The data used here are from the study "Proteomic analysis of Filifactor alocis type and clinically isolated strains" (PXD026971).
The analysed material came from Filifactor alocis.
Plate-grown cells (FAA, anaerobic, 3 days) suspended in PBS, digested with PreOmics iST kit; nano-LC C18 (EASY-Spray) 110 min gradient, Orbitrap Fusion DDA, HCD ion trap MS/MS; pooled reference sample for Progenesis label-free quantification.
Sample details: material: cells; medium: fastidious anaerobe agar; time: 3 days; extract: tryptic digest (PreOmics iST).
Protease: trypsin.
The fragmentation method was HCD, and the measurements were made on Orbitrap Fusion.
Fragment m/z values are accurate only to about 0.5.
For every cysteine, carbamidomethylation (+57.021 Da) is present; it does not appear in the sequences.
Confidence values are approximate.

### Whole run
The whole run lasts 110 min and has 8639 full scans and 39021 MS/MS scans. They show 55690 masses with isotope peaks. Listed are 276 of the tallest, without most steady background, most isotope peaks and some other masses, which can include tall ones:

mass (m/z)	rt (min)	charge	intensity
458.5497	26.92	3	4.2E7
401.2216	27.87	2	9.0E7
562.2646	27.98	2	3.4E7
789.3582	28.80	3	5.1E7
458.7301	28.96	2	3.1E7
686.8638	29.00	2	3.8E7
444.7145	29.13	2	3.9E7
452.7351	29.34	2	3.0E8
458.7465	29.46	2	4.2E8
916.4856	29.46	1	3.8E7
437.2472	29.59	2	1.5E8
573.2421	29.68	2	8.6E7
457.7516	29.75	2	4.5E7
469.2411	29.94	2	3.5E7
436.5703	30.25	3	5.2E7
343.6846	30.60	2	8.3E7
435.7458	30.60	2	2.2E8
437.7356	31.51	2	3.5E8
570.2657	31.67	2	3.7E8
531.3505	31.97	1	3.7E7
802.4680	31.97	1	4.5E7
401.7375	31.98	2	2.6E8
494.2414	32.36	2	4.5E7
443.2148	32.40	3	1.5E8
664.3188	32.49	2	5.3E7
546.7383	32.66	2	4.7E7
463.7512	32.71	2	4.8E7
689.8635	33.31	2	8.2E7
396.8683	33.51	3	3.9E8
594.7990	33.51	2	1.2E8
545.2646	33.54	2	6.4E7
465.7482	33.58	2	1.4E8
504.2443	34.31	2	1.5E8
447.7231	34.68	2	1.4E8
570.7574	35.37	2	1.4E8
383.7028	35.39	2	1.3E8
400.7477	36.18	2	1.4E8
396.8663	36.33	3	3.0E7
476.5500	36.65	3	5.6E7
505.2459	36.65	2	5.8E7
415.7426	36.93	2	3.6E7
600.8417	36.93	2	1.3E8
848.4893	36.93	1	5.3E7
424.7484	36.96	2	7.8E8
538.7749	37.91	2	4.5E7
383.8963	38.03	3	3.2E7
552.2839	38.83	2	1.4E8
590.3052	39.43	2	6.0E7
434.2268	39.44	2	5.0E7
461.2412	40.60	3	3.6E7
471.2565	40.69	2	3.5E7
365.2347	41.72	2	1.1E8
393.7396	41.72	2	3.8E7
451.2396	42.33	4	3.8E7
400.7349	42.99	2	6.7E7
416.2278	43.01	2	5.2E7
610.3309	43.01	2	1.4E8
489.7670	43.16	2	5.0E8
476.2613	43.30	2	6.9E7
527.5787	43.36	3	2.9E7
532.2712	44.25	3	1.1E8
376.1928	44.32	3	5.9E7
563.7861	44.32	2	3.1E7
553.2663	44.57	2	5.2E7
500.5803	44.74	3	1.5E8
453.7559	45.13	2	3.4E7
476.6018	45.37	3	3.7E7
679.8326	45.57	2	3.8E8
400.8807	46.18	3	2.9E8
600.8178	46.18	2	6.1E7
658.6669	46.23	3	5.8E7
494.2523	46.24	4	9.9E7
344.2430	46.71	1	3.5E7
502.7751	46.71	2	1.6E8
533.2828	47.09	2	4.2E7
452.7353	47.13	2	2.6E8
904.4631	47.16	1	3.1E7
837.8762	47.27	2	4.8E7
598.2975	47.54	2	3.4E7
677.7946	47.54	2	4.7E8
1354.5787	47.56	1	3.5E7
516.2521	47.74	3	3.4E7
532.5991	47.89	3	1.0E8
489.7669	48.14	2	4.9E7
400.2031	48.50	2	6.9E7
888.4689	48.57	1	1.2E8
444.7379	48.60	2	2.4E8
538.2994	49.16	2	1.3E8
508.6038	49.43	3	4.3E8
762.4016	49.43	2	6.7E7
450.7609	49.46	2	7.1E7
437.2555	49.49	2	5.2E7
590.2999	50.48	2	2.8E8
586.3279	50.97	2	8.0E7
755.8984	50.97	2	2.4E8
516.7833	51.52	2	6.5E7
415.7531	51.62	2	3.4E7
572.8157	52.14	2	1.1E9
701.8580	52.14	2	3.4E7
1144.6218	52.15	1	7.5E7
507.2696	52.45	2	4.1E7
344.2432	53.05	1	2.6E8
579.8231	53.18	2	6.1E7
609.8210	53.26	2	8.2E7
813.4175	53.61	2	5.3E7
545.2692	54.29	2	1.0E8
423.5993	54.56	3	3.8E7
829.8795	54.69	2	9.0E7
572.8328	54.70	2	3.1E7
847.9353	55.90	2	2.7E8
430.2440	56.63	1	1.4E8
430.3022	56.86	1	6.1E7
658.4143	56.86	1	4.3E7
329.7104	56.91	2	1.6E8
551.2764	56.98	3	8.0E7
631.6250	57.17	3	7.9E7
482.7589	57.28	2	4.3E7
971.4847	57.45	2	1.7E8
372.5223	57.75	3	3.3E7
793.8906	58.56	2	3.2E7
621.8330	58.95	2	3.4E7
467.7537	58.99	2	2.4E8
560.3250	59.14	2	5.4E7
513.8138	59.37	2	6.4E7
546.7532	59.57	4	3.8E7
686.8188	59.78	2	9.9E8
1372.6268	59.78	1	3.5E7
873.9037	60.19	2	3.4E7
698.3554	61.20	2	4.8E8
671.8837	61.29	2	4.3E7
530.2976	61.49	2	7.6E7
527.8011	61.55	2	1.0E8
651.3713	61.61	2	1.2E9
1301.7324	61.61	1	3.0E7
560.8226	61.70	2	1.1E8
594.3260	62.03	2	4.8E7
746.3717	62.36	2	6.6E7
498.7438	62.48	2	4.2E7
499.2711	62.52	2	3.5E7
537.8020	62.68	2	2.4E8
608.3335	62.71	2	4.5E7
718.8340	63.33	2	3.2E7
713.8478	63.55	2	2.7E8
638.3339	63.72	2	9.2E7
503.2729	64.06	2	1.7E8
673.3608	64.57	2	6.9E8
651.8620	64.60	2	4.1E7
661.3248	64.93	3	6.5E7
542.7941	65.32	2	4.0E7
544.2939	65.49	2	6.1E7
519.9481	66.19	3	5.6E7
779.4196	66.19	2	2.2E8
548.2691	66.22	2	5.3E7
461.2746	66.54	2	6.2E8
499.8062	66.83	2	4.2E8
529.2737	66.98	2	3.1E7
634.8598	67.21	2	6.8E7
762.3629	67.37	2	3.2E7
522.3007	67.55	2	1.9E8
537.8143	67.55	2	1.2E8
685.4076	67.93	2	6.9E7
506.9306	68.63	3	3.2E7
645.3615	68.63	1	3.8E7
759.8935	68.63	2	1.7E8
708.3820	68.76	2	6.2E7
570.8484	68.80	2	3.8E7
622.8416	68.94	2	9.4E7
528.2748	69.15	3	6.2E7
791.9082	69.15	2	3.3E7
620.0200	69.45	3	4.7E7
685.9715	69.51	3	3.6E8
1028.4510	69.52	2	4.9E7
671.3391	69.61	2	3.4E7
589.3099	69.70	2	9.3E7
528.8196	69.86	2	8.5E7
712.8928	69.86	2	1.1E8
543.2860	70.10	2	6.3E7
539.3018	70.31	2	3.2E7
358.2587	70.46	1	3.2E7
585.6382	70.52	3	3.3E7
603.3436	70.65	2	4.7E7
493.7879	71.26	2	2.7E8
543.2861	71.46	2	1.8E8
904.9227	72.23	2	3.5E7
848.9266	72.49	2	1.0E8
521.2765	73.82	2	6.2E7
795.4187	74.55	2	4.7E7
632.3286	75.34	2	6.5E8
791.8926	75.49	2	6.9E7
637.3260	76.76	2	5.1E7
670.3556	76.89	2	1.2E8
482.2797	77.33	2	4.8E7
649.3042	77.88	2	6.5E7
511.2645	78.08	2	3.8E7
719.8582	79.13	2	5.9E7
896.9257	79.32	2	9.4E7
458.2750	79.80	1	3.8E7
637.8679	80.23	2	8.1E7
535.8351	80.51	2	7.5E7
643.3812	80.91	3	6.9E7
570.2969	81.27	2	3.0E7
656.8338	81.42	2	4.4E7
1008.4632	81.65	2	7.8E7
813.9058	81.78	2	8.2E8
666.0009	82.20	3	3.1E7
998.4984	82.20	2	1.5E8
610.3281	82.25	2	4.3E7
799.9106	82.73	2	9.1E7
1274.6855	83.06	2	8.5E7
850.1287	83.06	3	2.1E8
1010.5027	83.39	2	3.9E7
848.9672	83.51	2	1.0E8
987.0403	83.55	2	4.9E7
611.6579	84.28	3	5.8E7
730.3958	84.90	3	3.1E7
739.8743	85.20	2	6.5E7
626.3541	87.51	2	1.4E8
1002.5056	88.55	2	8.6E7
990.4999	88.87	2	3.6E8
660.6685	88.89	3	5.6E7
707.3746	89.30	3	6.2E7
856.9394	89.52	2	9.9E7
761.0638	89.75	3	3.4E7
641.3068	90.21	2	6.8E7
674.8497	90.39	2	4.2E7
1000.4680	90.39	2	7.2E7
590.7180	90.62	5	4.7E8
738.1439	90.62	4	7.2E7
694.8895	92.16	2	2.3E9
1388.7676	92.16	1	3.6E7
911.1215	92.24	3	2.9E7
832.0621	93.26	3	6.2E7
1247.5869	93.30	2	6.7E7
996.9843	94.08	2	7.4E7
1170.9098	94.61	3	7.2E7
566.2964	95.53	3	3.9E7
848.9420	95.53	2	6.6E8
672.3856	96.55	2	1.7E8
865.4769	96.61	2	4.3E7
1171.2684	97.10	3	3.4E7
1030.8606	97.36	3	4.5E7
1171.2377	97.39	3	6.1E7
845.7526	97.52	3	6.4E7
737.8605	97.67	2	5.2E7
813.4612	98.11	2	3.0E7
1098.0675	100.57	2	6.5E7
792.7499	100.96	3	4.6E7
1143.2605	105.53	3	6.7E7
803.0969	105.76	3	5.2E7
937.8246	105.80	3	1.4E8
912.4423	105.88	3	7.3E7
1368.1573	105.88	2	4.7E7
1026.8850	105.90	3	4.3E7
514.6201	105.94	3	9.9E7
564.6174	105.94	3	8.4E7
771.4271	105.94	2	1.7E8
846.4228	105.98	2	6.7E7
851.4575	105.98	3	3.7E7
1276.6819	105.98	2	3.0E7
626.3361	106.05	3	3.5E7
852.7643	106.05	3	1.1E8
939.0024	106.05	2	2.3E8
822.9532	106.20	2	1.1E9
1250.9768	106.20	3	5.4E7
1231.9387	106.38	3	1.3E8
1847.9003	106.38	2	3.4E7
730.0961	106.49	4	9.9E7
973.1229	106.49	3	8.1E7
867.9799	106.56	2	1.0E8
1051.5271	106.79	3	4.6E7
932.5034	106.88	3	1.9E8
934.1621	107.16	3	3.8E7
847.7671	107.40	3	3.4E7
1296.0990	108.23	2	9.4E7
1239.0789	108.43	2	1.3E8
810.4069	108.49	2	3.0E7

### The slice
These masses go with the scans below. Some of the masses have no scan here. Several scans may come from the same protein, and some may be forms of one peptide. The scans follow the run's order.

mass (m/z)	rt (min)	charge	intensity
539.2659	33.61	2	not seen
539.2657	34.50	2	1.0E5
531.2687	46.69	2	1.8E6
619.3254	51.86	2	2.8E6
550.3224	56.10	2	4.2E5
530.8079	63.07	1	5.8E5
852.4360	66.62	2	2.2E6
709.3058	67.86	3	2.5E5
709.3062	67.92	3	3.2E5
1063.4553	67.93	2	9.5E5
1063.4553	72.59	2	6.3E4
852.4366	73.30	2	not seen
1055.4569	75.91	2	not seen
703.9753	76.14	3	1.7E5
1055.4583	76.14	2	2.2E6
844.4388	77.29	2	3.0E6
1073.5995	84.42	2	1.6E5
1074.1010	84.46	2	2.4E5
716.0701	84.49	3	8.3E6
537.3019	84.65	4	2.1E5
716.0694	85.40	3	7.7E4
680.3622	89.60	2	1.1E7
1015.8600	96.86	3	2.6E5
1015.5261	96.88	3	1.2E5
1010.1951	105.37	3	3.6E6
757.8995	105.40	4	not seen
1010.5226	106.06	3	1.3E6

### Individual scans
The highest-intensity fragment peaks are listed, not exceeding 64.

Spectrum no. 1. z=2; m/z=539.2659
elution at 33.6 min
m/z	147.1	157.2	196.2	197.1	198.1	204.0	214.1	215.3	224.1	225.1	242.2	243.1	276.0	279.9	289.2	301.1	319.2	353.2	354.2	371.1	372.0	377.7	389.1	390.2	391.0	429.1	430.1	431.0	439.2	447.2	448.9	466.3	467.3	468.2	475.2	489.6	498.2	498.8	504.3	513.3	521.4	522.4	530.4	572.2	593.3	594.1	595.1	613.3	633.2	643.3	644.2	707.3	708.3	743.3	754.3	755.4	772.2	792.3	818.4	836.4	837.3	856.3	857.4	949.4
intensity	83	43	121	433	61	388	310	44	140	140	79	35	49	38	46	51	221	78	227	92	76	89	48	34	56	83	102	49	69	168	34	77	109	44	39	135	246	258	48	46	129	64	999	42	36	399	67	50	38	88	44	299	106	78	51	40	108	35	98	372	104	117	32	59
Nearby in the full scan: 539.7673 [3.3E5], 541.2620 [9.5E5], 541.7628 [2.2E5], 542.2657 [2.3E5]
Assignments:
m/z 147.1: y1 +K
m/z 204.0: y2 +G
m/z 319.2: y3 +D
m/z 447.2: y4 +Q
m/z 594.1: y5 +M[Oxidation]
m/z 707.3: y6 +I
m/z 836.4: y7 +E
m/z 949.4: y8 +L
m/z 475.2: y8²⁺
m/z 242.2: b2 +QL
m/z 371.1: b3 +E
m/z 301.1: y3-H2O
m/z 429.1: y4-H2O
m/z 818.4: y7-H2O
m/z 224.1: b2-H2O
m/z 353.2: b3-H2O
m/z 354.2: b3-NH3
m/z 466.3: b4-H2O
m/z 467.3: b4-NH3
m/z 613.3: b5-H2O
m/z 856.3: b7-H2O
m/z 214.1: a2
m/z 530.4: precursor-H2O²⁺
m/z 468.2: b4-NH3+i
m/z 595.1: y5+i
m/z 708.3: y6+i
m/z 837.3: y7+i
Sequences that fit:
#1 QLEIM[Oxidation]QDGK, probability 99%

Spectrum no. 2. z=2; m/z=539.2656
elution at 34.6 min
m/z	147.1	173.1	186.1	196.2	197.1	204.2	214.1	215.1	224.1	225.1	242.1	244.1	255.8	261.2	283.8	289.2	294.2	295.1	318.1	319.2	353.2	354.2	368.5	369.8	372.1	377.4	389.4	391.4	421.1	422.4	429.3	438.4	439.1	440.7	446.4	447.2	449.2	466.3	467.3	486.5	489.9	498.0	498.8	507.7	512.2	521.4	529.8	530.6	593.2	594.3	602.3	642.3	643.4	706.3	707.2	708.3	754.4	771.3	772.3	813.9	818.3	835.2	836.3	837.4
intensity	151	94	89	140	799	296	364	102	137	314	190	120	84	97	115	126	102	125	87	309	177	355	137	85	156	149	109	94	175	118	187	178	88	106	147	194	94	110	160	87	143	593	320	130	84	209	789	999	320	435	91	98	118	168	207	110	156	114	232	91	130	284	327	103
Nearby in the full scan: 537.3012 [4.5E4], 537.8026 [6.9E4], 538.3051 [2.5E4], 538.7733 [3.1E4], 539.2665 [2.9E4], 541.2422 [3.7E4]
The same precursor as scan 1. Recurring here: that scan's b2, y1, y2, y3, y4, y5, y6 and y7.
Assignments:
m/z 147.1: y1 +K
m/z 204.2: y2 +G
m/z 319.2: y3 +D
m/z 447.2: y4 +Q
m/z 594.3: y5 +M[Oxidation]
m/z 707.2: y6 +I
m/z 836.3: y7 +E
m/z 242.1: b2 +QL
m/z 186.1: y2-H2O
m/z 225.1: b2-NH3
m/z 353.2: b3-H2O
m/z 467.3: b4-NH3
m/z 214.1: a2
m/z 224.1: b2-H2O or y4²⁺
m/z 354.2: y6²⁺ or b3-NH3
m/z 466.3: b4-H2O or y8-H2O²⁺
m/z 530.6: precursor-H2O²⁺
m/z 708.3: y6+i
m/z 837.4: y7+i
Sequences that fit:
#1 QLEIM[Oxidation]QDGK, probability 99%

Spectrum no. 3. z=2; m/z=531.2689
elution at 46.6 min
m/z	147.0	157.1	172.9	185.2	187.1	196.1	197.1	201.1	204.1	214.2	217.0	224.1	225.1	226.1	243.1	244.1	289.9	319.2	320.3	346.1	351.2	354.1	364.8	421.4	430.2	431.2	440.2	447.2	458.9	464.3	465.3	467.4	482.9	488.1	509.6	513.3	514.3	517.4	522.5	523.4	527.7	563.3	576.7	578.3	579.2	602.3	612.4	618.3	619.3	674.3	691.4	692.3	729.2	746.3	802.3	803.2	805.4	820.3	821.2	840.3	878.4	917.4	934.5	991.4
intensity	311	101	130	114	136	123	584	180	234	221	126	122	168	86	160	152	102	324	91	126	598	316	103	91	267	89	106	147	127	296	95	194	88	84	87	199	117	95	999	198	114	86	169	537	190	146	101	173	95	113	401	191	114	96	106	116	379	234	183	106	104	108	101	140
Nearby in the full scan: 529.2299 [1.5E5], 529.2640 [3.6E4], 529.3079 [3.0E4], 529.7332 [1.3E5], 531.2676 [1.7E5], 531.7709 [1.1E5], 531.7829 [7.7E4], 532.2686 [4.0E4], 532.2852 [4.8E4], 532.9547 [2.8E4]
Compared with scan 2, the neutral mass is about 15.99 Da lighter. Recurring here: that scan's y1, y2, y3 and y4. Shifted by that mass: that scan's y5 to 578.3, y6 to 691.4, y7 to 820.3.
Assignments:
m/z 147.0: y1 +K
m/z 204.1: y2 +G
m/z 319.2: y3 +D
m/z 447.2: y4 +Q
m/z 578.3: y5 +M
m/z 289.9: y5²⁺
m/z 691.4: y6 +I
m/z 820.3: y7 +E
m/z 187.1: y2-NH3
m/z 430.2: y4-NH3
m/z 225.1: b2-NH3
m/z 354.1: b3-NH3
m/z 840.3: b7-H2O
m/z 214.2: a2
m/z 224.1: b2-H2O or y4²⁺
m/z 522.5: precursor-H2O²⁺
m/z 431.2: y4-NH3+i
m/z 579.2: y5+i
m/z 692.3: y6+i
Sequences that fit:
#1 QLEIMQDGK, probability 99%

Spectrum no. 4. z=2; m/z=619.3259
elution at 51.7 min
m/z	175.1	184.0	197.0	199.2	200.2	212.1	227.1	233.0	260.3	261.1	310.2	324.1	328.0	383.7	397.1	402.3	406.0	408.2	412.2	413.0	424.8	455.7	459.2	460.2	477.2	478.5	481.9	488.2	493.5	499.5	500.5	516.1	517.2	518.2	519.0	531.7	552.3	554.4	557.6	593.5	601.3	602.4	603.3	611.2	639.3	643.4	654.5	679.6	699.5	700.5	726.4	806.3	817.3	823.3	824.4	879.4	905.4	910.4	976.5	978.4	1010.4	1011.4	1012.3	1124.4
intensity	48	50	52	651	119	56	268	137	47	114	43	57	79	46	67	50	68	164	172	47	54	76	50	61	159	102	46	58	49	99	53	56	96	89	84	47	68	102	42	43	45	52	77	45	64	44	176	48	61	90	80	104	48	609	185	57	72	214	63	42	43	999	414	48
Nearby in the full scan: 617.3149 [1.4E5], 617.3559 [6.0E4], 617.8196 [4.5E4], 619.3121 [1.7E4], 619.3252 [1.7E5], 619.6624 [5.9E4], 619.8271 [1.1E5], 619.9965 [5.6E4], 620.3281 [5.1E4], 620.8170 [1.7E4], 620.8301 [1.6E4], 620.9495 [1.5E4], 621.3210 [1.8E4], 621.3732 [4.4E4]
Assignments:
m/z 175.1: y1 +R
m/z 639.3: y5
m/z 726.4: y6 +S
m/z 823.3: y7 +P
m/z 412.2: y7²⁺
m/z 910.4: y8 +S
m/z 455.7: y8²⁺
m/z 1011.4: y9 +T
m/z 227.1: b2 +II
m/z 328.0: b3 +T
m/z 806.3: y7-NH3
m/z 310.2: b3-H2O
m/z 397.1: b4-H2O
m/z 199.2: a2
m/z 824.4: y7+i
m/z 1012.3: y9+i
Sequences that fit:
#1 IITSPSFTSER, probability 99%

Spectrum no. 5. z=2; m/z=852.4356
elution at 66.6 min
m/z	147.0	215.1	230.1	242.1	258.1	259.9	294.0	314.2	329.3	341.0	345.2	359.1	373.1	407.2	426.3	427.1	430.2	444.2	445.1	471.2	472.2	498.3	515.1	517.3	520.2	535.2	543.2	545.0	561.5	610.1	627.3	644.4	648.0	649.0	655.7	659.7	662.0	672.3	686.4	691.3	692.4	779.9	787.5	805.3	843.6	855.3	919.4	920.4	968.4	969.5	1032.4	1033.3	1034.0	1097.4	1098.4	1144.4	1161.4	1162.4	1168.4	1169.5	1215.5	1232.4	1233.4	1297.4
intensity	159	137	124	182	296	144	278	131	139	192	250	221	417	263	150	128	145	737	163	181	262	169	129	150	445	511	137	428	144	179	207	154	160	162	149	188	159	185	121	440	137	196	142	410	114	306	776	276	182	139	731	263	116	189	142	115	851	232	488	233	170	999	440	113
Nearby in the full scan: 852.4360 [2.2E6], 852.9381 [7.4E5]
Assignments:
m/z 147.0: y1 +K
m/z 294.0: y2 +M[Oxidation]
m/z 407.2: y3 +L
m/z 535.2: y4 +Q
m/z 691.3: y6 +GV
m/z 805.3: y7 +N
m/z 919.4: y8 +N
m/z 1032.4: y9 +L
m/z 1161.4: y10 +E
m/z 1232.4: y11 +A
m/z 215.1: b2 +VD
m/z 359.1: b4 +SG
m/z 472.2: b5 +L
m/z 543.2: b6 +A
m/z 672.3: b7 +E
m/z 517.3: y4-H2O
m/z 341.0: b4-H2O
m/z 843.6: precursor-H2O²⁺
m/z 692.4: y6+i
m/z 920.4: y8+i
m/z 1033.3: y9+i
m/z 1162.4: y10+i
m/z 1233.4: y11+i
Sequences that fit:
#1 VDSGLAELNNGVQLM[Oxidation]K, probability 99%

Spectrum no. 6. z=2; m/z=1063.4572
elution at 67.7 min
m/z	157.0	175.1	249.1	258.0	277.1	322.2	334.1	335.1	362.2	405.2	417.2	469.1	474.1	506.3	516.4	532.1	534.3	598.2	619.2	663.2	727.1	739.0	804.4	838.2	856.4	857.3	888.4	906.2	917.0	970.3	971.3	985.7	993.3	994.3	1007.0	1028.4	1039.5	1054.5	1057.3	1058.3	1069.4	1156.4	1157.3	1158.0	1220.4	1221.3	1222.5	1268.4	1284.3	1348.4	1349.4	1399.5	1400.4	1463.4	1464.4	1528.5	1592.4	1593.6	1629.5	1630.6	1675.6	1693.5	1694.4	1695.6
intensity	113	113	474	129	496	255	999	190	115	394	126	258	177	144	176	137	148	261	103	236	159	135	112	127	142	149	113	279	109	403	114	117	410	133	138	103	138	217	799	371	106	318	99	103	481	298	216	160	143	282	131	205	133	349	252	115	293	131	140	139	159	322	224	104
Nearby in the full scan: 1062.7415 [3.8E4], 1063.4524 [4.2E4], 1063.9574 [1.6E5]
Assignments:
m/z 175.1: y1 +R
m/z 322.2: y2 +F
m/z 469.1: y3 +M[Oxidation]
m/z 598.2: y4 +E
m/z 727.1: y5 +E
m/z 856.4: y6 +E
m/z 970.3: y7 +N
m/z 1057.3: y8 +S
m/z 1220.4: y9 +Y
m/z 1348.4: y10 +Q
m/z 1463.4: y11 +D
m/z 1592.4: y12 +E
m/z 1693.5: y13 +T
m/z 1007.0: y16²⁺ +YGV
m/z 277.1: b2 +LY
m/z 334.1: b3 +G
m/z 534.3: b5 +VT
m/z 663.2: b6 +E
m/z 906.2: b8 +DQ
m/z 1069.4: b9 +Y
m/z 1156.4: b10 +S
m/z 1399.5: b12 +NE
m/z 1528.5: b13 +E
m/z 157.0: y1-H2O
m/z 1675.6: y13-H2O
m/z 249.1: a2
m/z 405.2: a4
m/z 506.3: a5
m/z 838.2: y6-H2O or y13-H2O²⁺
m/z 1054.5: precursor-H2O²⁺
m/z 971.3: y7+i
m/z 1058.3: y8+i
m/z 1157.3: b10+i
m/z 1221.3: y9+i
m/z 1349.4: y10+i
m/z 1400.4: b12+i
m/z 1464.4: y11+i
m/z 1593.6: y12+i
m/z 1694.4: y13+i
Sequences that fit:
#1 LYGVTEDQYSNEEEM[Oxidation]FR, probability 99%

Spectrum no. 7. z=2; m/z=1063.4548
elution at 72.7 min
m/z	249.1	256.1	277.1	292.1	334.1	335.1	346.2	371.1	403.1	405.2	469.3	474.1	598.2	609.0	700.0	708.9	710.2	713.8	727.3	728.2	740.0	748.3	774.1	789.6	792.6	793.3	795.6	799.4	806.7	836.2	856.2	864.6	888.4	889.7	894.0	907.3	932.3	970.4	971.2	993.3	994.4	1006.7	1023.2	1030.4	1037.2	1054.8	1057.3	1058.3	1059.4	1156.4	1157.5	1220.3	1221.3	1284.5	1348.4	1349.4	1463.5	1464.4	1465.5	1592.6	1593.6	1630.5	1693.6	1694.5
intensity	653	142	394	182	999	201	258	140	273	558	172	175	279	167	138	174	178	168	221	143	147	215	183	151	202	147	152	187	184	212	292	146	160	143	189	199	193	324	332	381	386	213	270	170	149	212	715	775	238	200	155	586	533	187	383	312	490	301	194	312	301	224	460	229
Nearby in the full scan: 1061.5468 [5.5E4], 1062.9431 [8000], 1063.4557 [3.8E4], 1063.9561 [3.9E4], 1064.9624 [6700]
The same precursor as scan 6, but 5 min later. Shared peaks include that scan's y6, y7, y8, y9, y10, y11, y12 and y13.
Assignments:
m/z 469.3: y3 +M[Oxidation]FR
m/z 598.2: y4 +E
m/z 727.3: y5 +E
m/z 856.2: y6 +E
m/z 970.4: y7 +N
m/z 1057.3: y8 +S
m/z 1220.3: y9 +Y
m/z 1348.4: y10 +Q
m/z 1463.5: y11 +D
m/z 1592.6: y12 +E
m/z 1693.6: y13 +T
m/z 277.1: b2 +LY
m/z 334.1: b3 +G
m/z 1156.4: b10
m/z 710.2: y5-NH3
m/z 249.1: a2
m/z 1157.5: b10+i
m/z 1221.3: y9+i
m/z 1349.4: y10+i
m/z 1464.4: y11+i
m/z 1593.6: y12+i
m/z 1694.5: y13+i
Sequences that fit:
#1 LYGVTEDQYSNEEEM[Oxidation]FR, probability 99%

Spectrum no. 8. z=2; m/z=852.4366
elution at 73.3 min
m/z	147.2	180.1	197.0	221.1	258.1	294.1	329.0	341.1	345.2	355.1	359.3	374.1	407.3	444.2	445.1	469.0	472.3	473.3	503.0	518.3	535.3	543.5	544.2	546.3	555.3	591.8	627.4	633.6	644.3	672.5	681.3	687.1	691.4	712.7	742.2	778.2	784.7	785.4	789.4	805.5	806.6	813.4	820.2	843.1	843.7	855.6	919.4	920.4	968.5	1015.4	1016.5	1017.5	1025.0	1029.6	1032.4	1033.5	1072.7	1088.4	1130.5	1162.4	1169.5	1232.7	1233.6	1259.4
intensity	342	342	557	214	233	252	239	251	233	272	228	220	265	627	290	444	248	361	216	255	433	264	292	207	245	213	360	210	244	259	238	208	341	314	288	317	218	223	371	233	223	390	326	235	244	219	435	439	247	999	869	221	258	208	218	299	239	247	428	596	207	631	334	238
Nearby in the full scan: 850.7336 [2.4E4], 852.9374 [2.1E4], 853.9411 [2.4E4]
Same precursor as scan 5, but 7 min later. The peaks in common include scan 5's y1, y2, y3, y4, y6, y7, y8 and y11.
Assignments:
m/z 147.2: y1 +K
m/z 294.1: y2 +M[Oxidation]
m/z 407.3: y3 +L
m/z 535.3: y4 +Q
m/z 691.4: y6 +GV
m/z 805.5: y7 +N
m/z 919.4: y8 +N
m/z 1232.7: y11 +AEL
m/z 359.3: b4
m/z 472.3: b5 +L
m/z 672.5: b7 +AE
m/z 785.4: b8 +L
m/z 1169.5: b12
m/z 518.3: y4-NH3
m/z 197.0: b2-H2O
m/z 341.1: b4-H2O
m/z 644.3: a7
m/z 843.7: precursor-H2O²⁺
m/z 1233.6: y11+i
Sequences that fit:
#1 VDSGLAELNNGVQLM[Oxidation]K, probability 99%

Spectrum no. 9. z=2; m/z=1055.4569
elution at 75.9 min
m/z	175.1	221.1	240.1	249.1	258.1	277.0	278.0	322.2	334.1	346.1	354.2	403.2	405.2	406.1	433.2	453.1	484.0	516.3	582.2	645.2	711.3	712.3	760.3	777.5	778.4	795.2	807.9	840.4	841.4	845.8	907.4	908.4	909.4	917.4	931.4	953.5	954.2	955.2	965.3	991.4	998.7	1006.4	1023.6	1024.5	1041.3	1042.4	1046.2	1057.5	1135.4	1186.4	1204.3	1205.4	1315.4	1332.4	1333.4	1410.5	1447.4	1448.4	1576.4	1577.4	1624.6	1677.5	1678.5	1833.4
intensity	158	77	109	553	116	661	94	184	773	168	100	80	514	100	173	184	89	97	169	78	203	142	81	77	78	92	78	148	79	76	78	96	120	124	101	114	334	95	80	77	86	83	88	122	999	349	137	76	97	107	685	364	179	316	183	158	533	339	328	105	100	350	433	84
Relative to scan 7, the neutral mass is about 16.00 Da lighter. The peaks in common include scan 7's b2 and b3. Shifted by that mass: that scan's y3 to 453.1, y4 to 582.2, y5 to 711.3, y6 to 840.4, y7 to 954.2.
Assignments:
m/z 175.1: y1 +R
m/z 322.2: y2 +F
m/z 453.1: y3 +M
m/z 582.2: y4 +E
m/z 711.3: y5 +E
m/z 840.4: y6 +E
m/z 954.2: y7 +N
m/z 1041.3: y8 +S
m/z 1204.3: y9 +Y
m/z 1332.4: y10 +Q
m/z 1447.4: y11 +D
m/z 1576.4: y12 +E
m/z 1677.5: y13 +T
m/z 917.4: y15²⁺ +GV
m/z 998.7: y16²⁺ +Y
m/z 277.0: b2 +LY
m/z 334.1: b3 +G
m/z 433.2: b4 +V
m/z 778.4: b7 +TED
m/z 1186.4: y9-H2O
m/z 1315.4: y10-NH3
m/z 908.4: y15-H2O²⁺
m/z 516.3: b5-H2O
m/z 645.2: b6-H2O
m/z 760.3: b7-H2O
m/z 249.1: a2
m/z 405.2: a4
m/z 1046.2: precursor-H2O²⁺
m/z 841.4: y6+i
m/z 955.2: y7+i
m/z 1042.4: y8+i
m/z 1205.4: y9+i
m/z 1333.4: y10+i
m/z 1448.4: y11+i
m/z 1577.4: y12+i
m/z 1678.5: y13+i
Sequences that fit:
#1 LYGVTEDQYSNEEEMFR, probability 99%

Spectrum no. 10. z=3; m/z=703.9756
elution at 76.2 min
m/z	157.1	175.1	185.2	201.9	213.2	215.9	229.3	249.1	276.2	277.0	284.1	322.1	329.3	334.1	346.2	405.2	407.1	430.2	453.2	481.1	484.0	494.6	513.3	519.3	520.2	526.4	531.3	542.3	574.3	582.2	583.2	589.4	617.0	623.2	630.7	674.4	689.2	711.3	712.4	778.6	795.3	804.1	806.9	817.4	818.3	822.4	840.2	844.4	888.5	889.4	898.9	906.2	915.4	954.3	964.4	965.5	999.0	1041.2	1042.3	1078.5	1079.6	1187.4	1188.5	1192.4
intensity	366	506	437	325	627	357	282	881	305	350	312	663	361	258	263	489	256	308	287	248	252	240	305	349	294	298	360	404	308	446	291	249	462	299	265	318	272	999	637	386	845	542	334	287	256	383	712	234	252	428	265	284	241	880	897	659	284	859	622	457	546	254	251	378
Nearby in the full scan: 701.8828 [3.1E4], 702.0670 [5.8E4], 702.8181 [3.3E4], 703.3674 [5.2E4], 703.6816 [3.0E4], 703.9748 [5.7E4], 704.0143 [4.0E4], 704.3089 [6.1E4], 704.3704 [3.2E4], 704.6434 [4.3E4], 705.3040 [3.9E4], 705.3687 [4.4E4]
Same neutral mass as scan 9, in a different charge state and at about the same time. The peaks in common include that scan's y2, y3, y4, y5, y6, y7, y8 and y16²⁺.
Assignments:
m/z 175.1: y1 +R
m/z 322.1: y2 +F
m/z 453.2: y3 +M
m/z 582.2: y4 +E
m/z 711.3: y5 +E
m/z 840.2: y6 +E
m/z 954.3: y7 +N
m/z 1041.2: y8 +S
m/z 889.4: y14²⁺
m/z 999.0: y16²⁺ +YG
m/z 277.0: b2 +LY
m/z 334.1: b3 +G
m/z 906.2: b8
m/z 157.1: y1-H2O
m/z 1187.4: y9-NH3
m/z 526.4: b9-H2O²⁺
m/z 249.1: a2
m/z 1042.3: y8+i
Sequences that fit:
#1 LYGVTEDQYSNEEEMFR, probability 99%

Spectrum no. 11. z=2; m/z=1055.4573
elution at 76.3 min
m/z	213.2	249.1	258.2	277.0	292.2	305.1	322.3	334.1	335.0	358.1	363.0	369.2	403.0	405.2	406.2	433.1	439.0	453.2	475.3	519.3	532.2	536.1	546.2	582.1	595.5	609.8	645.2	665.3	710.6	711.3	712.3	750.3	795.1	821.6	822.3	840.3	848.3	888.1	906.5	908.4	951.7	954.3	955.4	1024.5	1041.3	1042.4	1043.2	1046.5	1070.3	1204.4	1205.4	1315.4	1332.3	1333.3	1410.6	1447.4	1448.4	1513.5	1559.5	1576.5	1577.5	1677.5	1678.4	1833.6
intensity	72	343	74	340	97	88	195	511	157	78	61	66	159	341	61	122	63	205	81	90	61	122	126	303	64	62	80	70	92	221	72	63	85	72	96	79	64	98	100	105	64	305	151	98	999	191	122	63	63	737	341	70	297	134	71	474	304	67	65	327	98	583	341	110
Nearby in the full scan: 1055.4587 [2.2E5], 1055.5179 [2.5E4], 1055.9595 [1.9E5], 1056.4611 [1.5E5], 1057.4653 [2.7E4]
Same precursor as scan 9 and at about the same time. Recurring here: scan 9's y6, y7, y8, y9, y10, y11, y12 and y13.
Assignments:
m/z 322.3: y2 +FR
m/z 453.2: y3 +M
m/z 582.1: y4 +E
m/z 711.3: y5 +E
m/z 840.3: y6 +E
m/z 954.3: y7 +N
m/z 1041.3: y8 +S
m/z 1204.4: y9 +Y
m/z 1332.3: y10 +Q
m/z 1447.4: y11 +D
m/z 1576.5: y12 +E
m/z 1677.5: y13 +T
m/z 1833.6: y15 +GV
m/z 277.0: b2 +LY
m/z 334.1: b3 +G
m/z 433.1: b4 +V
m/z 906.5: b8
m/z 305.1: y2-NH3
m/z 822.3: y6-H2O
m/z 1315.4: y10-NH3
m/z 1559.5: y12-NH3
m/z 908.4: y15-H2O²⁺
m/z 645.2: b6-H2O
m/z 249.1: a2
m/z 405.2: a4
m/z 750.3: a7
m/z 1046.5: precursor-H2O²⁺
m/z 712.3: y5+i
m/z 955.4: y7+i
m/z 1042.4: y8+i
m/z 1205.4: y9+i
m/z 1333.3: y10+i
m/z 1448.4: y11+i
m/z 1577.5: y12+i
m/z 1678.4: y13+i
Sequences that fit:
#1 LYGVTEDQYSNEEEMFR, probability 99%

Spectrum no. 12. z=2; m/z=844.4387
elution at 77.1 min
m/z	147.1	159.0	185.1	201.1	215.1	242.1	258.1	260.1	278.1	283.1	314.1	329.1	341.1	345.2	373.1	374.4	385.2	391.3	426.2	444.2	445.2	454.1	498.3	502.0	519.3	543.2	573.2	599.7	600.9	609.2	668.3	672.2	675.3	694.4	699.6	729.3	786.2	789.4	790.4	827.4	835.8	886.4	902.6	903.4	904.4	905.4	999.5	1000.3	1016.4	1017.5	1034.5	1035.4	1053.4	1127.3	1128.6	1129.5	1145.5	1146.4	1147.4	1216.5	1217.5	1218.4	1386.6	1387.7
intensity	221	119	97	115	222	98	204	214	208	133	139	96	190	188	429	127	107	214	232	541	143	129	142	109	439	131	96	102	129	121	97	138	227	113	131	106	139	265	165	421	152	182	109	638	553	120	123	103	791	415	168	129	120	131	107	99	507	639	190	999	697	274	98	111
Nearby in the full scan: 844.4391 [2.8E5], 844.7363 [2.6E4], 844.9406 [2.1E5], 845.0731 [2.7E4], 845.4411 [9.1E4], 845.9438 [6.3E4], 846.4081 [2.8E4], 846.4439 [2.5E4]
Relative to scan 5, this peptide measures about 15.99 Da lighter. The peaks in common include that scan's b2, b6, b7 and y1. Shifted by that mass: scan 5's y2 to 278.1, y3 to 391.3, y4 to 519.3, y6 to 675.3, y7 to 789.4.
Assignments:
m/z 147.1: y1 +K
m/z 278.1: y2 +M
m/z 391.3: y3 +L
m/z 519.3: y4 +Q
m/z 675.3: y6 +GV
m/z 789.4: y7 +N
m/z 903.4: y8 +N
m/z 1016.4: y9 +L
m/z 1145.5: y10 +E
m/z 573.2: y10²⁺
m/z 1216.5: y11 +A
m/z 1386.6: y13 +GL
m/z 215.1: b2 +VD
m/z 543.2: b6
m/z 672.2: b7 +E
m/z 260.1: y2-H2O
m/z 373.1: y3-H2O
m/z 886.4: y8-NH3
m/z 999.5: y9-NH3
m/z 341.1: b4-H2O
m/z 454.1: b5-H2O
m/z 1053.4: b11-NH3
m/z 444.2: a5
m/z 790.4: y7+i
m/z 1017.5: y9+i
m/z 1217.5: y11+i
Sequences that fit:
#1 VDSGLAELNNGVQLMK, probability 99%

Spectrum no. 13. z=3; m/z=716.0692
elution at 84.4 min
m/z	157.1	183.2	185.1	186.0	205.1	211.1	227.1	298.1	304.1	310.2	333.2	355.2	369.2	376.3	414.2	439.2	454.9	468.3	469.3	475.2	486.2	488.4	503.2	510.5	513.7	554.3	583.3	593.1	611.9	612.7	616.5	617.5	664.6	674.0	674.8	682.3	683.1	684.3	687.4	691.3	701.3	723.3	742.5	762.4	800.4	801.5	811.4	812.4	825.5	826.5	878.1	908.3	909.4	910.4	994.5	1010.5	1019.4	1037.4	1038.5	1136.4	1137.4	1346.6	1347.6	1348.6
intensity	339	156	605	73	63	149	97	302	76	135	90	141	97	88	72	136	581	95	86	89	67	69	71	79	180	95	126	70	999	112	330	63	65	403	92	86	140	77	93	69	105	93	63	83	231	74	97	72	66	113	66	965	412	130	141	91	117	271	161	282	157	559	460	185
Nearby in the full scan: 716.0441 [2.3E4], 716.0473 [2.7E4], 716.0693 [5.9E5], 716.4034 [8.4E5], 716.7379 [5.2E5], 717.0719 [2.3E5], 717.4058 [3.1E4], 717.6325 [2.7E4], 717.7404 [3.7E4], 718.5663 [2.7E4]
Assignments:
m/z 355.2: y3 +HAK
m/z 468.3: y4 +I
m/z 583.3: y5 +D
m/z 682.3: y6 +V
m/z 811.4: y7 +E
m/z 908.3: y8 +P
m/z 454.9: y8²⁺
m/z 1037.4: y9 +E
m/z 1136.4: y10 +V
m/z 1346.6: y12 +PI
m/z 674.0: y12²⁺
m/z 723.3: y13²⁺ +V
m/z 825.5: y15²⁺ +GF
m/z 185.1: b2 +AI
m/z 298.1: b3 +I
m/z 369.2: b4 +A
m/z 554.3: b6 +QG
m/z 701.3: b7 +F
m/z 800.4: b8 +V
m/z 1010.5: b10 +PI
m/z 1019.4: y9-H2O
m/z 157.1: a2
m/z 801.5: b8+i
m/z 909.4: y8+i
m/z 1038.5: y9+i
m/z 1137.4: y10+i
m/z 1347.6: y12+i
Sequences that fit:
#1 AIIAQGFVPIVEPEVDIHAK, probability 99%

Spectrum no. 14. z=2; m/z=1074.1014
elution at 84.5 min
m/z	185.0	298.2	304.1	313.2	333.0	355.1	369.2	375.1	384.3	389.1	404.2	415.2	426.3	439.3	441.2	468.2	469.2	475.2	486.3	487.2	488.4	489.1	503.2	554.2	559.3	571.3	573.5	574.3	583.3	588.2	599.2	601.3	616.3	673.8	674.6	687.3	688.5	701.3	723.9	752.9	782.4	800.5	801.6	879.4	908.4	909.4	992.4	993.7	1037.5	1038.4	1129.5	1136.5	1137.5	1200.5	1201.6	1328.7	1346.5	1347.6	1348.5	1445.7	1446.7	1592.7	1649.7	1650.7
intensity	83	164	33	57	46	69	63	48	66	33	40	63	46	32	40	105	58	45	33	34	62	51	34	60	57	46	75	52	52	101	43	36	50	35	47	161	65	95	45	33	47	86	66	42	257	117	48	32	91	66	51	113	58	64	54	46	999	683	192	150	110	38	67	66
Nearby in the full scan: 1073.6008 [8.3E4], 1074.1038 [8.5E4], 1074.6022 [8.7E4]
Assignments:
m/z 355.1: y3 +HAK
m/z 468.2: y4 +I
m/z 583.3: y5 +D
m/z 908.4: y8 +PEV
m/z 1037.5: y9 +E
m/z 1136.5: y10 +V
m/z 1346.5: y12 +PI
m/z 673.8: y12²⁺
m/z 1445.7: y13 +V
m/z 1592.7: y14 +F
m/z 1649.7: y15 +G
m/z 185.0: b2 +AI
m/z 298.2: b3 +I
m/z 369.2: b4 +A
m/z 554.2: b6 +QG
m/z 701.3: b7 +F
m/z 800.5: b8 +V
m/z 616.3: y11-H2O²⁺
m/z 1328.7: y12-H2O
m/z 782.4: b8-H2O
m/z 879.4: b9-H2O
m/z 992.4: b10-H2O
m/z 909.4: y8+i
m/z 1038.4: y9+i
m/z 1137.5: y10+i
m/z 1347.6: y12+i
m/z 1650.7: y15+i
Sequences that fit:
#1 AIIAQGFVPIVEPEVDIHAK at M+1, probability 99%

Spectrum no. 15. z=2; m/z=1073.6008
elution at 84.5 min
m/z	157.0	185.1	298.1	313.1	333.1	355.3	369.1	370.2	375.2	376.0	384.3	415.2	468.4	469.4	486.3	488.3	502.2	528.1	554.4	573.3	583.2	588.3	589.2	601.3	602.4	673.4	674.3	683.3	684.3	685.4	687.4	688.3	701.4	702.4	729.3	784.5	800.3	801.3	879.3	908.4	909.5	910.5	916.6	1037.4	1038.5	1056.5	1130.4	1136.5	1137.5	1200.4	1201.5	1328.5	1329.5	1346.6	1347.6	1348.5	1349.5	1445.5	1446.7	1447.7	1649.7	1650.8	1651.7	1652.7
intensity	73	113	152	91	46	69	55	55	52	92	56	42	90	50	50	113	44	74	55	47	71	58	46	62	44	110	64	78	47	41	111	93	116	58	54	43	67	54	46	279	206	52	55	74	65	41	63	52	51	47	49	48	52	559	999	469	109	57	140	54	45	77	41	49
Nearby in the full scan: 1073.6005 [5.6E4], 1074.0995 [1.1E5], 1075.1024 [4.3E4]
Same neutral mass as scan 13, at another charge and at about the same time. Recurring here: scan 13's b8, y3, y4, y5, y8, y9, y10 and y12.
Assignments:
m/z 355.3: y3 +HAK
m/z 468.4: y4 +I
m/z 583.2: y5 +D
m/z 908.4: y8 +PEV
m/z 1037.4: y9 +E
m/z 1136.5: y10 +V
m/z 1346.6: y12 +PI
m/z 1649.7: y15 +GFV
m/z 185.1: b2 +AI
m/z 298.1: b3 +I
m/z 369.1: b4 +A
m/z 554.4: b6 +QG
m/z 701.4: b7 +F
m/z 800.3: b8 +V
m/z 1328.5: y12-H2O
m/z 1329.5: y12-NH3
m/z 683.3: b7-H2O
m/z 1446.7: b14-H2O
m/z 157.0: a2
m/z 673.4: a7
m/z 1650.8: a16
m/z 702.4: b7+i
m/z 909.5: y8+i
Sequences that fit:
#1 AIIAQGFVPIVEPEVDIHAK, probability 99%

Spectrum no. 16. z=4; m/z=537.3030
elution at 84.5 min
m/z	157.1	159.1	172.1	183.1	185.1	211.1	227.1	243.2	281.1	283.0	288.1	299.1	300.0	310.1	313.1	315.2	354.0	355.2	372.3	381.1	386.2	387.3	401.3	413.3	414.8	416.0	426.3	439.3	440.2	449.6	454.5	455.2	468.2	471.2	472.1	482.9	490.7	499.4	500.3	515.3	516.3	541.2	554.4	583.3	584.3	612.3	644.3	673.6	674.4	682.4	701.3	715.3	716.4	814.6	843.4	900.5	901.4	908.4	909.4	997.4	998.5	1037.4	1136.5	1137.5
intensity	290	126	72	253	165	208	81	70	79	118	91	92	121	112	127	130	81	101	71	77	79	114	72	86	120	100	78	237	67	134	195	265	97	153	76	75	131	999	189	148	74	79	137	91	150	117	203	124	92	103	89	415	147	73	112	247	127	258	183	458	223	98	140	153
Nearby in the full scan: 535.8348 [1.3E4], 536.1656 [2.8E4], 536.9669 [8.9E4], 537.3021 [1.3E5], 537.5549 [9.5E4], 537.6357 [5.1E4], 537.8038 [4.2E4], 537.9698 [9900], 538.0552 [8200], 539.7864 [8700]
The same neutral mass as scan 13, in a different charge state and at about the same time. Recurring here: that scan's b7, y3, y4, y5, y6, y8, y9 and y10.
Assignments:
m/z 355.2: y3 +HAK
m/z 468.2: y4 +I
m/z 583.3: y5 +D
m/z 682.4: y6 +V
m/z 908.4: y8 +PE
m/z 1037.4: y9 +E
m/z 1136.5: y10 +V
m/z 482.9: y13³⁺ +VPI
m/z 185.1: b2 +AI
m/z 554.4: b6
m/z 701.3: b7 +F
m/z 281.1: b3-NH3
m/z 157.1: a2
m/z 909.4: y8+i
Sequences that fit:
#1 AIIAQGFVPIVEPEVDIHAK, probability 99%

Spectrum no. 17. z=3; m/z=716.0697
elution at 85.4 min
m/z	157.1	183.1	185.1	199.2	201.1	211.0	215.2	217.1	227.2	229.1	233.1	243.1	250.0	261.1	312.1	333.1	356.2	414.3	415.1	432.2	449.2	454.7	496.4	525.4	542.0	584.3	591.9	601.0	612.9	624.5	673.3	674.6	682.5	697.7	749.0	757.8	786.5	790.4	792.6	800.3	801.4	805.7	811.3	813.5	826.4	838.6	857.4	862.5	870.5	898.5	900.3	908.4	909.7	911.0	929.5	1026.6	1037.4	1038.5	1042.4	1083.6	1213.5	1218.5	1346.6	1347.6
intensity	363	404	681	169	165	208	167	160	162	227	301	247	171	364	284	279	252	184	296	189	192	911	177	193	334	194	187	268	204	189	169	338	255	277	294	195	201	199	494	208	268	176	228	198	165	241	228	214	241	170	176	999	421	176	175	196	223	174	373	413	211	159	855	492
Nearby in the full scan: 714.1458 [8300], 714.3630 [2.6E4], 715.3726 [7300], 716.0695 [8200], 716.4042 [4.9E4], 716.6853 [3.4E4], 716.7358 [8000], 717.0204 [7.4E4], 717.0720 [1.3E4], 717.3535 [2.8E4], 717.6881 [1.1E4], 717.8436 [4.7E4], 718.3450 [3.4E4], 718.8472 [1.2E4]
The same neutral mass as scan 15, at another charge. The peaks in common include that scan's b2, b8, y8, y9 and y12.
Assignments:
m/z 682.5: y6
m/z 811.3: y7 +E
m/z 908.4: y8 +P
m/z 454.7: y8²⁺
m/z 1037.4: y9 +E
m/z 1346.6: y12 +PIV
m/z 185.1: b2 +AI
m/z 800.3: b8
m/z 201.1: y2-NH3
m/z 157.1: a2
m/z 1038.5: y9+i
m/z 1347.6: y12+i
Sequences that fit:
#1 AIIAQGFVPIVEPEVDIHAK, probability 90%

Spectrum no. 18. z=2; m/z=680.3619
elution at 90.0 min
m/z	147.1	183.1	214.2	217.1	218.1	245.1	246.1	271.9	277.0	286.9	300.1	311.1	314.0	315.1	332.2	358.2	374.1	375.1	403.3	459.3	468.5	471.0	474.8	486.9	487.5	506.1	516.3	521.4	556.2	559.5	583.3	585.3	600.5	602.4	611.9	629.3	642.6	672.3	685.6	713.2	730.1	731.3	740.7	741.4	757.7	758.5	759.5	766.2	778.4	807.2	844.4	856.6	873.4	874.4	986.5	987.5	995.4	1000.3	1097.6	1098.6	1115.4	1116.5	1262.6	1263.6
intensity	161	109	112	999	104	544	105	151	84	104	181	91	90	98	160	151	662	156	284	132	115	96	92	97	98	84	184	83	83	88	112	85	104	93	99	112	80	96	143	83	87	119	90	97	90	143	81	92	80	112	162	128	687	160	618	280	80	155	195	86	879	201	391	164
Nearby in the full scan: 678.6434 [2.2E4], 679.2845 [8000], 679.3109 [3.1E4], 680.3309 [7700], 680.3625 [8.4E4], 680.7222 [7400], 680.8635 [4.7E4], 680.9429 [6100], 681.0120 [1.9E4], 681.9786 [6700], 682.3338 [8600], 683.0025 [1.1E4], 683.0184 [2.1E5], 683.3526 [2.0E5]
Assignments:
m/z 147.1: y1 +K
m/z 218.1: y2 +A
m/z 332.2: y3 +N
m/z 403.3: y4 +A
m/z 516.3: y5 +L
m/z 629.3: y6 +L
m/z 758.5: y7 +E
m/z 873.4: y8 +D
m/z 986.5: y9 +L
m/z 1115.4: y10 +E
m/z 1262.6: y11 +F
m/z 245.1: b2 +PF
m/z 374.1: b3 +E
m/z 731.3: b6 +LDE
m/z 844.4: b7 +L
m/z 1097.6: y10-H2O
m/z 217.1: a2
m/z 459.3: a4
m/z 375.1: b3+i
m/z 759.5: y7+i
m/z 874.4: y8+i
m/z 987.5: y9+i
m/z 1098.6: y10-H2O+i
m/z 1116.5: y10+i
m/z 1263.6: y11+i
Sequences that fit:
#1 PFELDELLANAK, probability 99%

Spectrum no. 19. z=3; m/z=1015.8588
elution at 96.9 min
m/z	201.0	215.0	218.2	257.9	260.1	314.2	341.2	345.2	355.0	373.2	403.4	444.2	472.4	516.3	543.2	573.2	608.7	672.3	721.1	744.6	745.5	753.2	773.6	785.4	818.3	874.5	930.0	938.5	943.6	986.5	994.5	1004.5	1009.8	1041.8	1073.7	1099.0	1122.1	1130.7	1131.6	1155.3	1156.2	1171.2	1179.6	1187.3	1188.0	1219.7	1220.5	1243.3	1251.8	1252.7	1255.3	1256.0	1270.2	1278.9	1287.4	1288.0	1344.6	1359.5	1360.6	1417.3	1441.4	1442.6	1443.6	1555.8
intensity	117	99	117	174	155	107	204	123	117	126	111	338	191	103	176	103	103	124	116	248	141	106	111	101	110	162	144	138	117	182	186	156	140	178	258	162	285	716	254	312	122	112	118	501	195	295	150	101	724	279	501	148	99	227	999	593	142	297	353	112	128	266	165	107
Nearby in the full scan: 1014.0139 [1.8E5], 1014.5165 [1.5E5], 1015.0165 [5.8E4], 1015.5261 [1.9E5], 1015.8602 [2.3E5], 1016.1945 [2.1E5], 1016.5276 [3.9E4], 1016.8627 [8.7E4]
Assignments:
m/z 218.2: y2 +AK
m/z 403.4: y4 +AN
m/z 516.3: y5 +L
m/z 986.5: y9
m/z 1359.5: y12 +PFE
m/z 744.6: y13²⁺ +K
m/z 818.3: y14²⁺ +M[Oxidation]
m/z 874.5: y15²⁺ +L
m/z 938.5: y16²⁺ +Q
m/z 1073.7: y19²⁺ +NGV
m/z 1130.7: y20²⁺ +N
m/z 1187.3: y21²⁺ +L
m/z 1251.8: y22²⁺ +E
m/z 1287.4: y23²⁺ +A
m/z 215.0: b2 +VD
m/z 472.4: b5 +SGL
m/z 543.2: b6 +A
m/z 672.3: b7 +E
m/z 785.4: b8 +L
m/z 201.0: y2-NH3
m/z 314.2: y3-H2O
m/z 341.2: b4-H2O
m/z 444.2: a5
m/z 1009.8: precursor-H2O³⁺
Sequences that fit:
#1 VDSGLAELNNGVQLM[Oxidation]KPFELDELLANAK at M+1, probability 95%

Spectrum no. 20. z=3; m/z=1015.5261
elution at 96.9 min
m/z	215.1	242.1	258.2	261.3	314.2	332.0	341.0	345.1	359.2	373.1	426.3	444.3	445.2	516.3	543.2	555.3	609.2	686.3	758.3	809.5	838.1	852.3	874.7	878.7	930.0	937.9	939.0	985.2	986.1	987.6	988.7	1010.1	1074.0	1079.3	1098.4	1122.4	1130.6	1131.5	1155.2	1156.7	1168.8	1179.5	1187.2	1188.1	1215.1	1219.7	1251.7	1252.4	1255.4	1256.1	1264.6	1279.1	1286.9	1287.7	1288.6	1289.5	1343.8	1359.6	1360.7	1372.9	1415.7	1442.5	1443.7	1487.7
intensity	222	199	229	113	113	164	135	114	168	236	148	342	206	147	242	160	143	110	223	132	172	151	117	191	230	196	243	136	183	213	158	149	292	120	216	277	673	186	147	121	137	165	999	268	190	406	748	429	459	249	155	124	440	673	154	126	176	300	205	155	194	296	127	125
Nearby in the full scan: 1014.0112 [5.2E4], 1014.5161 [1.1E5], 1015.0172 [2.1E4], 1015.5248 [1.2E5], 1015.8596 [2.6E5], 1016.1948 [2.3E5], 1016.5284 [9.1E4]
Against scan 5, the neutral mass is about 1340.70 Da heavier. Recurring here: that scan's b2, b4 and b6. Shifted by that mass: that scan's y1 to 1487.7 (y13 here).
Assignments:
m/z 332.0: y3 +NAK
m/z 516.3: y5 +LA
m/z 758.3: y7 +EL
m/z 1359.6: y12
m/z 1487.7: y13 +K
m/z 874.7: y15²⁺ +LM[Oxidation]
m/z 1074.0: y19²⁺
m/z 1130.6: y20²⁺ +N
m/z 1187.2: y21²⁺ +L
m/z 1251.7: y22²⁺ +E
m/z 1286.9: y23²⁺ +A
m/z 1343.8: y24²⁺ +L
m/z 1415.7: y26²⁺ +SG
m/z 215.1: b2 +VD
m/z 359.2: b4 +SG
m/z 543.2: b6 +LA
m/z 314.2: y3-H2O
m/z 1098.4: y10-NH3
m/z 341.0: b4-H2O
m/z 1360.7: y12+i
Sequences that fit:
#1 VDSGLAELNNGVQLM[Oxidation]KPFELDELLANAK, probability 98%

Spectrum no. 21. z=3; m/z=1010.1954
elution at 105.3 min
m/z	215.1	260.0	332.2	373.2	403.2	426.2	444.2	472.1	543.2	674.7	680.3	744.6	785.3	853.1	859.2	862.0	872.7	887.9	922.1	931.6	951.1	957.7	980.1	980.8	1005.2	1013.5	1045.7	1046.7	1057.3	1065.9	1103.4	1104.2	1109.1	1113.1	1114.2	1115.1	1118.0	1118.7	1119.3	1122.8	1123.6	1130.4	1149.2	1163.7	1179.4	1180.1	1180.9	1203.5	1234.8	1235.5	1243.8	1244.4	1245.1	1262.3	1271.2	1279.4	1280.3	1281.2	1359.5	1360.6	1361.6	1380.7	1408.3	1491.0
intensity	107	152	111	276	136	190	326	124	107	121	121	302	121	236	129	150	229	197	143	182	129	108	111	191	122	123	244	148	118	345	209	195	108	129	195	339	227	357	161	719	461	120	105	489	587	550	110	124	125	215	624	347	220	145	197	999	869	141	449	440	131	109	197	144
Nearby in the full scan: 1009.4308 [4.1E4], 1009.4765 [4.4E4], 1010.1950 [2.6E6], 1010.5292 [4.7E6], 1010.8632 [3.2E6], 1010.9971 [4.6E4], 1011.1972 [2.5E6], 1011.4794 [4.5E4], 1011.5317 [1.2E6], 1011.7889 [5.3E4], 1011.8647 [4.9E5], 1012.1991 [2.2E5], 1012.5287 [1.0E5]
Compared with scan 20, the neutral mass is about 15.99 Da lighter. Shared peaks include scan 20's b2, b6, y3 and y12. Moved by the same mass, divided by the ion's charge: that scan's y19²⁺ to 1065.9, y20²⁺ to 1122.8, y21²⁺ to 1179.4, y22²⁺ to 1243.8, y23²⁺ to 1279.4.
Assignments:
m/z 332.2: y3 +NAK
m/z 403.2: y4 +A
m/z 1359.5: y12
m/z 680.3: y12²⁺
m/z 744.6: y13²⁺ +K
m/z 980.1: y17²⁺
m/z 1065.9: y19²⁺ +NG
m/z 1122.8: y20²⁺ +N
m/z 1179.4: y21²⁺ +L
m/z 1243.8: y22²⁺ +E
m/z 1279.4: y23²⁺ +A
m/z 215.1: b2 +VD
m/z 472.1: b5 +SGL
m/z 543.2: b6 +A
m/z 785.3: b8 +EL
m/z 1013.5: b10 +NN
m/z 957.7: b18²⁺
m/z 1234.8: y22-H2O²⁺
m/z 1360.6: y12+i
Sequences that fit:
#1 VDSGLAELNNGVQLMKPFELDELLANAK, probability 99%

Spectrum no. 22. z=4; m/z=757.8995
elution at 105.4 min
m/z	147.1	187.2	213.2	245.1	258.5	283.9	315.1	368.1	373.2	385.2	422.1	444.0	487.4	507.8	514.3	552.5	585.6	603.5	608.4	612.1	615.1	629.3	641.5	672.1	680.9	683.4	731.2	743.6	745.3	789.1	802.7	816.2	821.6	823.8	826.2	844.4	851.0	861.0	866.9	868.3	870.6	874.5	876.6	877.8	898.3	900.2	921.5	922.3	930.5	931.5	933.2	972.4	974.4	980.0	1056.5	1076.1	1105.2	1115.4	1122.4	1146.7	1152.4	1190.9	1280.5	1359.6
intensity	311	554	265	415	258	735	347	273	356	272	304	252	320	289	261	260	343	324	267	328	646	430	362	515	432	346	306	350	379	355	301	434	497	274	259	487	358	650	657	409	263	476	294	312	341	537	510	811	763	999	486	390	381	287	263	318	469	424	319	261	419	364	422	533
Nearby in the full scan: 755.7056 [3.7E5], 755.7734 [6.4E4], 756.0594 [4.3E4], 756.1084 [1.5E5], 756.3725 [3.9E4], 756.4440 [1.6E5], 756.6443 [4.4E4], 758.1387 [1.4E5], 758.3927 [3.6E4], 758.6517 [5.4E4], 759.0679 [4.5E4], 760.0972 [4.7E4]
The same neutral mass as scan 21, in a different charge state and at about the same time. The peaks in common include scan 21's y12, y17²⁺ and y20²⁺.
Assignments:
m/z 147.1: y1 +K
m/z 258.5: y5²⁺
m/z 629.3: y6 +L
m/z 1115.4: y10
m/z 1359.6: y12 +PF
m/z 866.9: y15²⁺ +LMK
m/z 930.5: y16²⁺ +Q
m/z 980.0: y17²⁺ +V
m/z 1122.4: y20²⁺ +NNG
m/z 672.1: b7
m/z 385.2: y4-H2O
m/z 1056.5: y19-H2O²⁺
m/z 826.2: b16-H2O²⁺
m/z 444.0: a5
m/z 823.8: y22-H2O³⁺ or y22-NH3³⁺
Sequences that fit:
#1 VDSGLAELNNGVQLMKPFELDELLANAK, probability 90%

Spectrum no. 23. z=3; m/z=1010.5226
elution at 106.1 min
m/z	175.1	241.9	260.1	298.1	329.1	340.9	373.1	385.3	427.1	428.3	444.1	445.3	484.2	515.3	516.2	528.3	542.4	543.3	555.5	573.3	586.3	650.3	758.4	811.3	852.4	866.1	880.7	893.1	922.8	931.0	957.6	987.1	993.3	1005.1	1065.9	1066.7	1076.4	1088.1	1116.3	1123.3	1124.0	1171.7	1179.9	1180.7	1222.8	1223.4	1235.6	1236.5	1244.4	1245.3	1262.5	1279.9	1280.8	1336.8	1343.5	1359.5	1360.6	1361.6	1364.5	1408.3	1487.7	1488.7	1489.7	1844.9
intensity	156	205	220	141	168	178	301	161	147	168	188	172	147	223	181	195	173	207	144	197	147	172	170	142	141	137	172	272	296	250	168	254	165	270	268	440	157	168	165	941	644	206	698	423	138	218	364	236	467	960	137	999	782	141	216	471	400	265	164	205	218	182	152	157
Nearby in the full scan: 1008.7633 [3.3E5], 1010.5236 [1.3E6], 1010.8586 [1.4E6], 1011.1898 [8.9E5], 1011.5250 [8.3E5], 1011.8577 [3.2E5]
Relative to scan 20, the neutral mass is about 15.01 Da lighter. Recurring here: that scan's b6, y7, y12 and y13. Shifted by that mass, divided by the ion's charge: that scan's y20²⁺ to 1123.3, y21²⁺ to 1179.9, y22²⁺ to 1244.4, y26²⁺ to 1408.3.
Assignments:
m/z 758.4: y7
m/z 1262.5: y11
m/z 1359.5: y12 +P
m/z 1487.7: y13 +K
m/z 1123.3: y20²⁺
m/z 1179.9: y21²⁺ +L
m/z 1244.4: y22²⁺ +E
m/z 1279.9: y23²⁺ +A
m/z 1364.5: y25²⁺ +GL
m/z 1408.3: y26²⁺ +S
m/z 543.3: b6
m/z 444.1: a5
m/z 515.3: a6
m/z 1360.6: y12+i
m/z 1488.7: y13+i
Sequences that fit:
#1 VDSGLAELNN[Deamidated]GVQLMKPFELDELLANAK, probability 55%
#2 VDSGLAELNNGVQ[Deamidated]LMKPFELDELLANAK, probability 20%
#3 VDSGLAELN[Deamidated]NGVQLMKPFELDELLANAK, probability 10%

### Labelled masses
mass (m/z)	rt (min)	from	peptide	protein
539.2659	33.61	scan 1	QLEIM[Oxidation]QDGK	fructose-bisphosphate aldolase (D6GR38)
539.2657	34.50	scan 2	QLEIM[Oxidation]QDGK	fructose-bisphosphate aldolase (D6GR38)
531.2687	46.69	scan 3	QLEIMQDGK	fructose-bisphosphate aldolase (D6GR38)
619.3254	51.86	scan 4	IITSPSFTSER	fructose-bisphosphate aldolase (D6GR38)
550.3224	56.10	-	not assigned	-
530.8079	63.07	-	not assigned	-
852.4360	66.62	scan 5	VDSGLAELNNGVQLM[Oxidation]K	fructose-bisphosphate aldolase (D6GR38)
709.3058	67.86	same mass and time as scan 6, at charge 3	LYGVTEDQYSNEEEM[Oxidation]FR	fructose-bisphosphate aldolase (D6GR38)
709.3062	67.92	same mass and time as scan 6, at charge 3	LYGVTEDQYSNEEEM[Oxidation]FR	fructose-bisphosphate aldolase (D6GR38)
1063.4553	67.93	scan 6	LYGVTEDQYSNEEEM[Oxidation]FR	fructose-bisphosphate aldolase (D6GR38)
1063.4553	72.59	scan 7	LYGVTEDQYSNEEEM[Oxidation]FR	fructose-bisphosphate aldolase (D6GR38)
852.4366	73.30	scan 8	VDSGLAELNNGVQLM[Oxidation]K	fructose-bisphosphate aldolase (D6GR38)
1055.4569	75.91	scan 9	LYGVTEDQYSNEEEMFR	fructose-bisphosphate aldolase (D6GR38)
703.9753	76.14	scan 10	LYGVTEDQYSNEEEMFR	fructose-bisphosphate aldolase (D6GR38)
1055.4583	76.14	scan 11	LYGVTEDQYSNEEEMFR	fructose-bisphosphate aldolase (D6GR38)
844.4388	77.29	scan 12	VDSGLAELNNGVQLMK	fructose-bisphosphate aldolase (D6GR38)
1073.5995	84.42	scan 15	AIIAQGFVPIVEPEVDIHAK	fructose-bisphosphate aldolase (D6GR38)
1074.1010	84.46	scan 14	AIIAQGFVPIVEPEVDIHAK at M+1	fructose-bisphosphate aldolase (D6GR38)
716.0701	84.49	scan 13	AIIAQGFVPIVEPEVDIHAK	fructose-bisphosphate aldolase (D6GR38)
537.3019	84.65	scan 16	AIIAQGFVPIVEPEVDIHAK	fructose-bisphosphate aldolase (D6GR38)
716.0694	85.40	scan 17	AIIAQGFVPIVEPEVDIHAK	fructose-bisphosphate aldolase (D6GR38)
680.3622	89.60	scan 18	PFELDELLANAK	fructose-bisphosphate aldolase (D6GR38)
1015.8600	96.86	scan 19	VDSGLAELNNGVQLM[Oxidation]KPFELDELLANAK at M+1	fructose-bisphosphate aldolase (D6GR38)
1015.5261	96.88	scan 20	VDSGLAELNNGVQLM[Oxidation]KPFELDELLANAK	fructose-bisphosphate aldolase (D6GR38)
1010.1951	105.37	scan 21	VDSGLAELNNGVQLMKPFELDELLANAK	fructose-bisphosphate aldolase (D6GR38)
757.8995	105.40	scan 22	VDSGLAELNNGVQLMKPFELDELLANAK	fructose-bisphosphate aldolase (D6GR38)
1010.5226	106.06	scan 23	VDSGLAELNN[Deamidated]GVQLMKPFELDELLANAK (site uncertain)	fructose-bisphosphate aldolase (D6GR38)

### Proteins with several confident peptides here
- Scans 1, 2, 3, 4, 5, 6, 7, 8, 9, 10, 11, 12, 13, 14, 15, 16, 17, 18, 19, 20, 21, 22 and 23: 7 peptides of fructose-bisphosphate aldolase (HMPREF0389_00042, D6GR38). These scans cover residues 5-13, 32-48, 57-67, 103-130 and 164-183 of its 295 residues.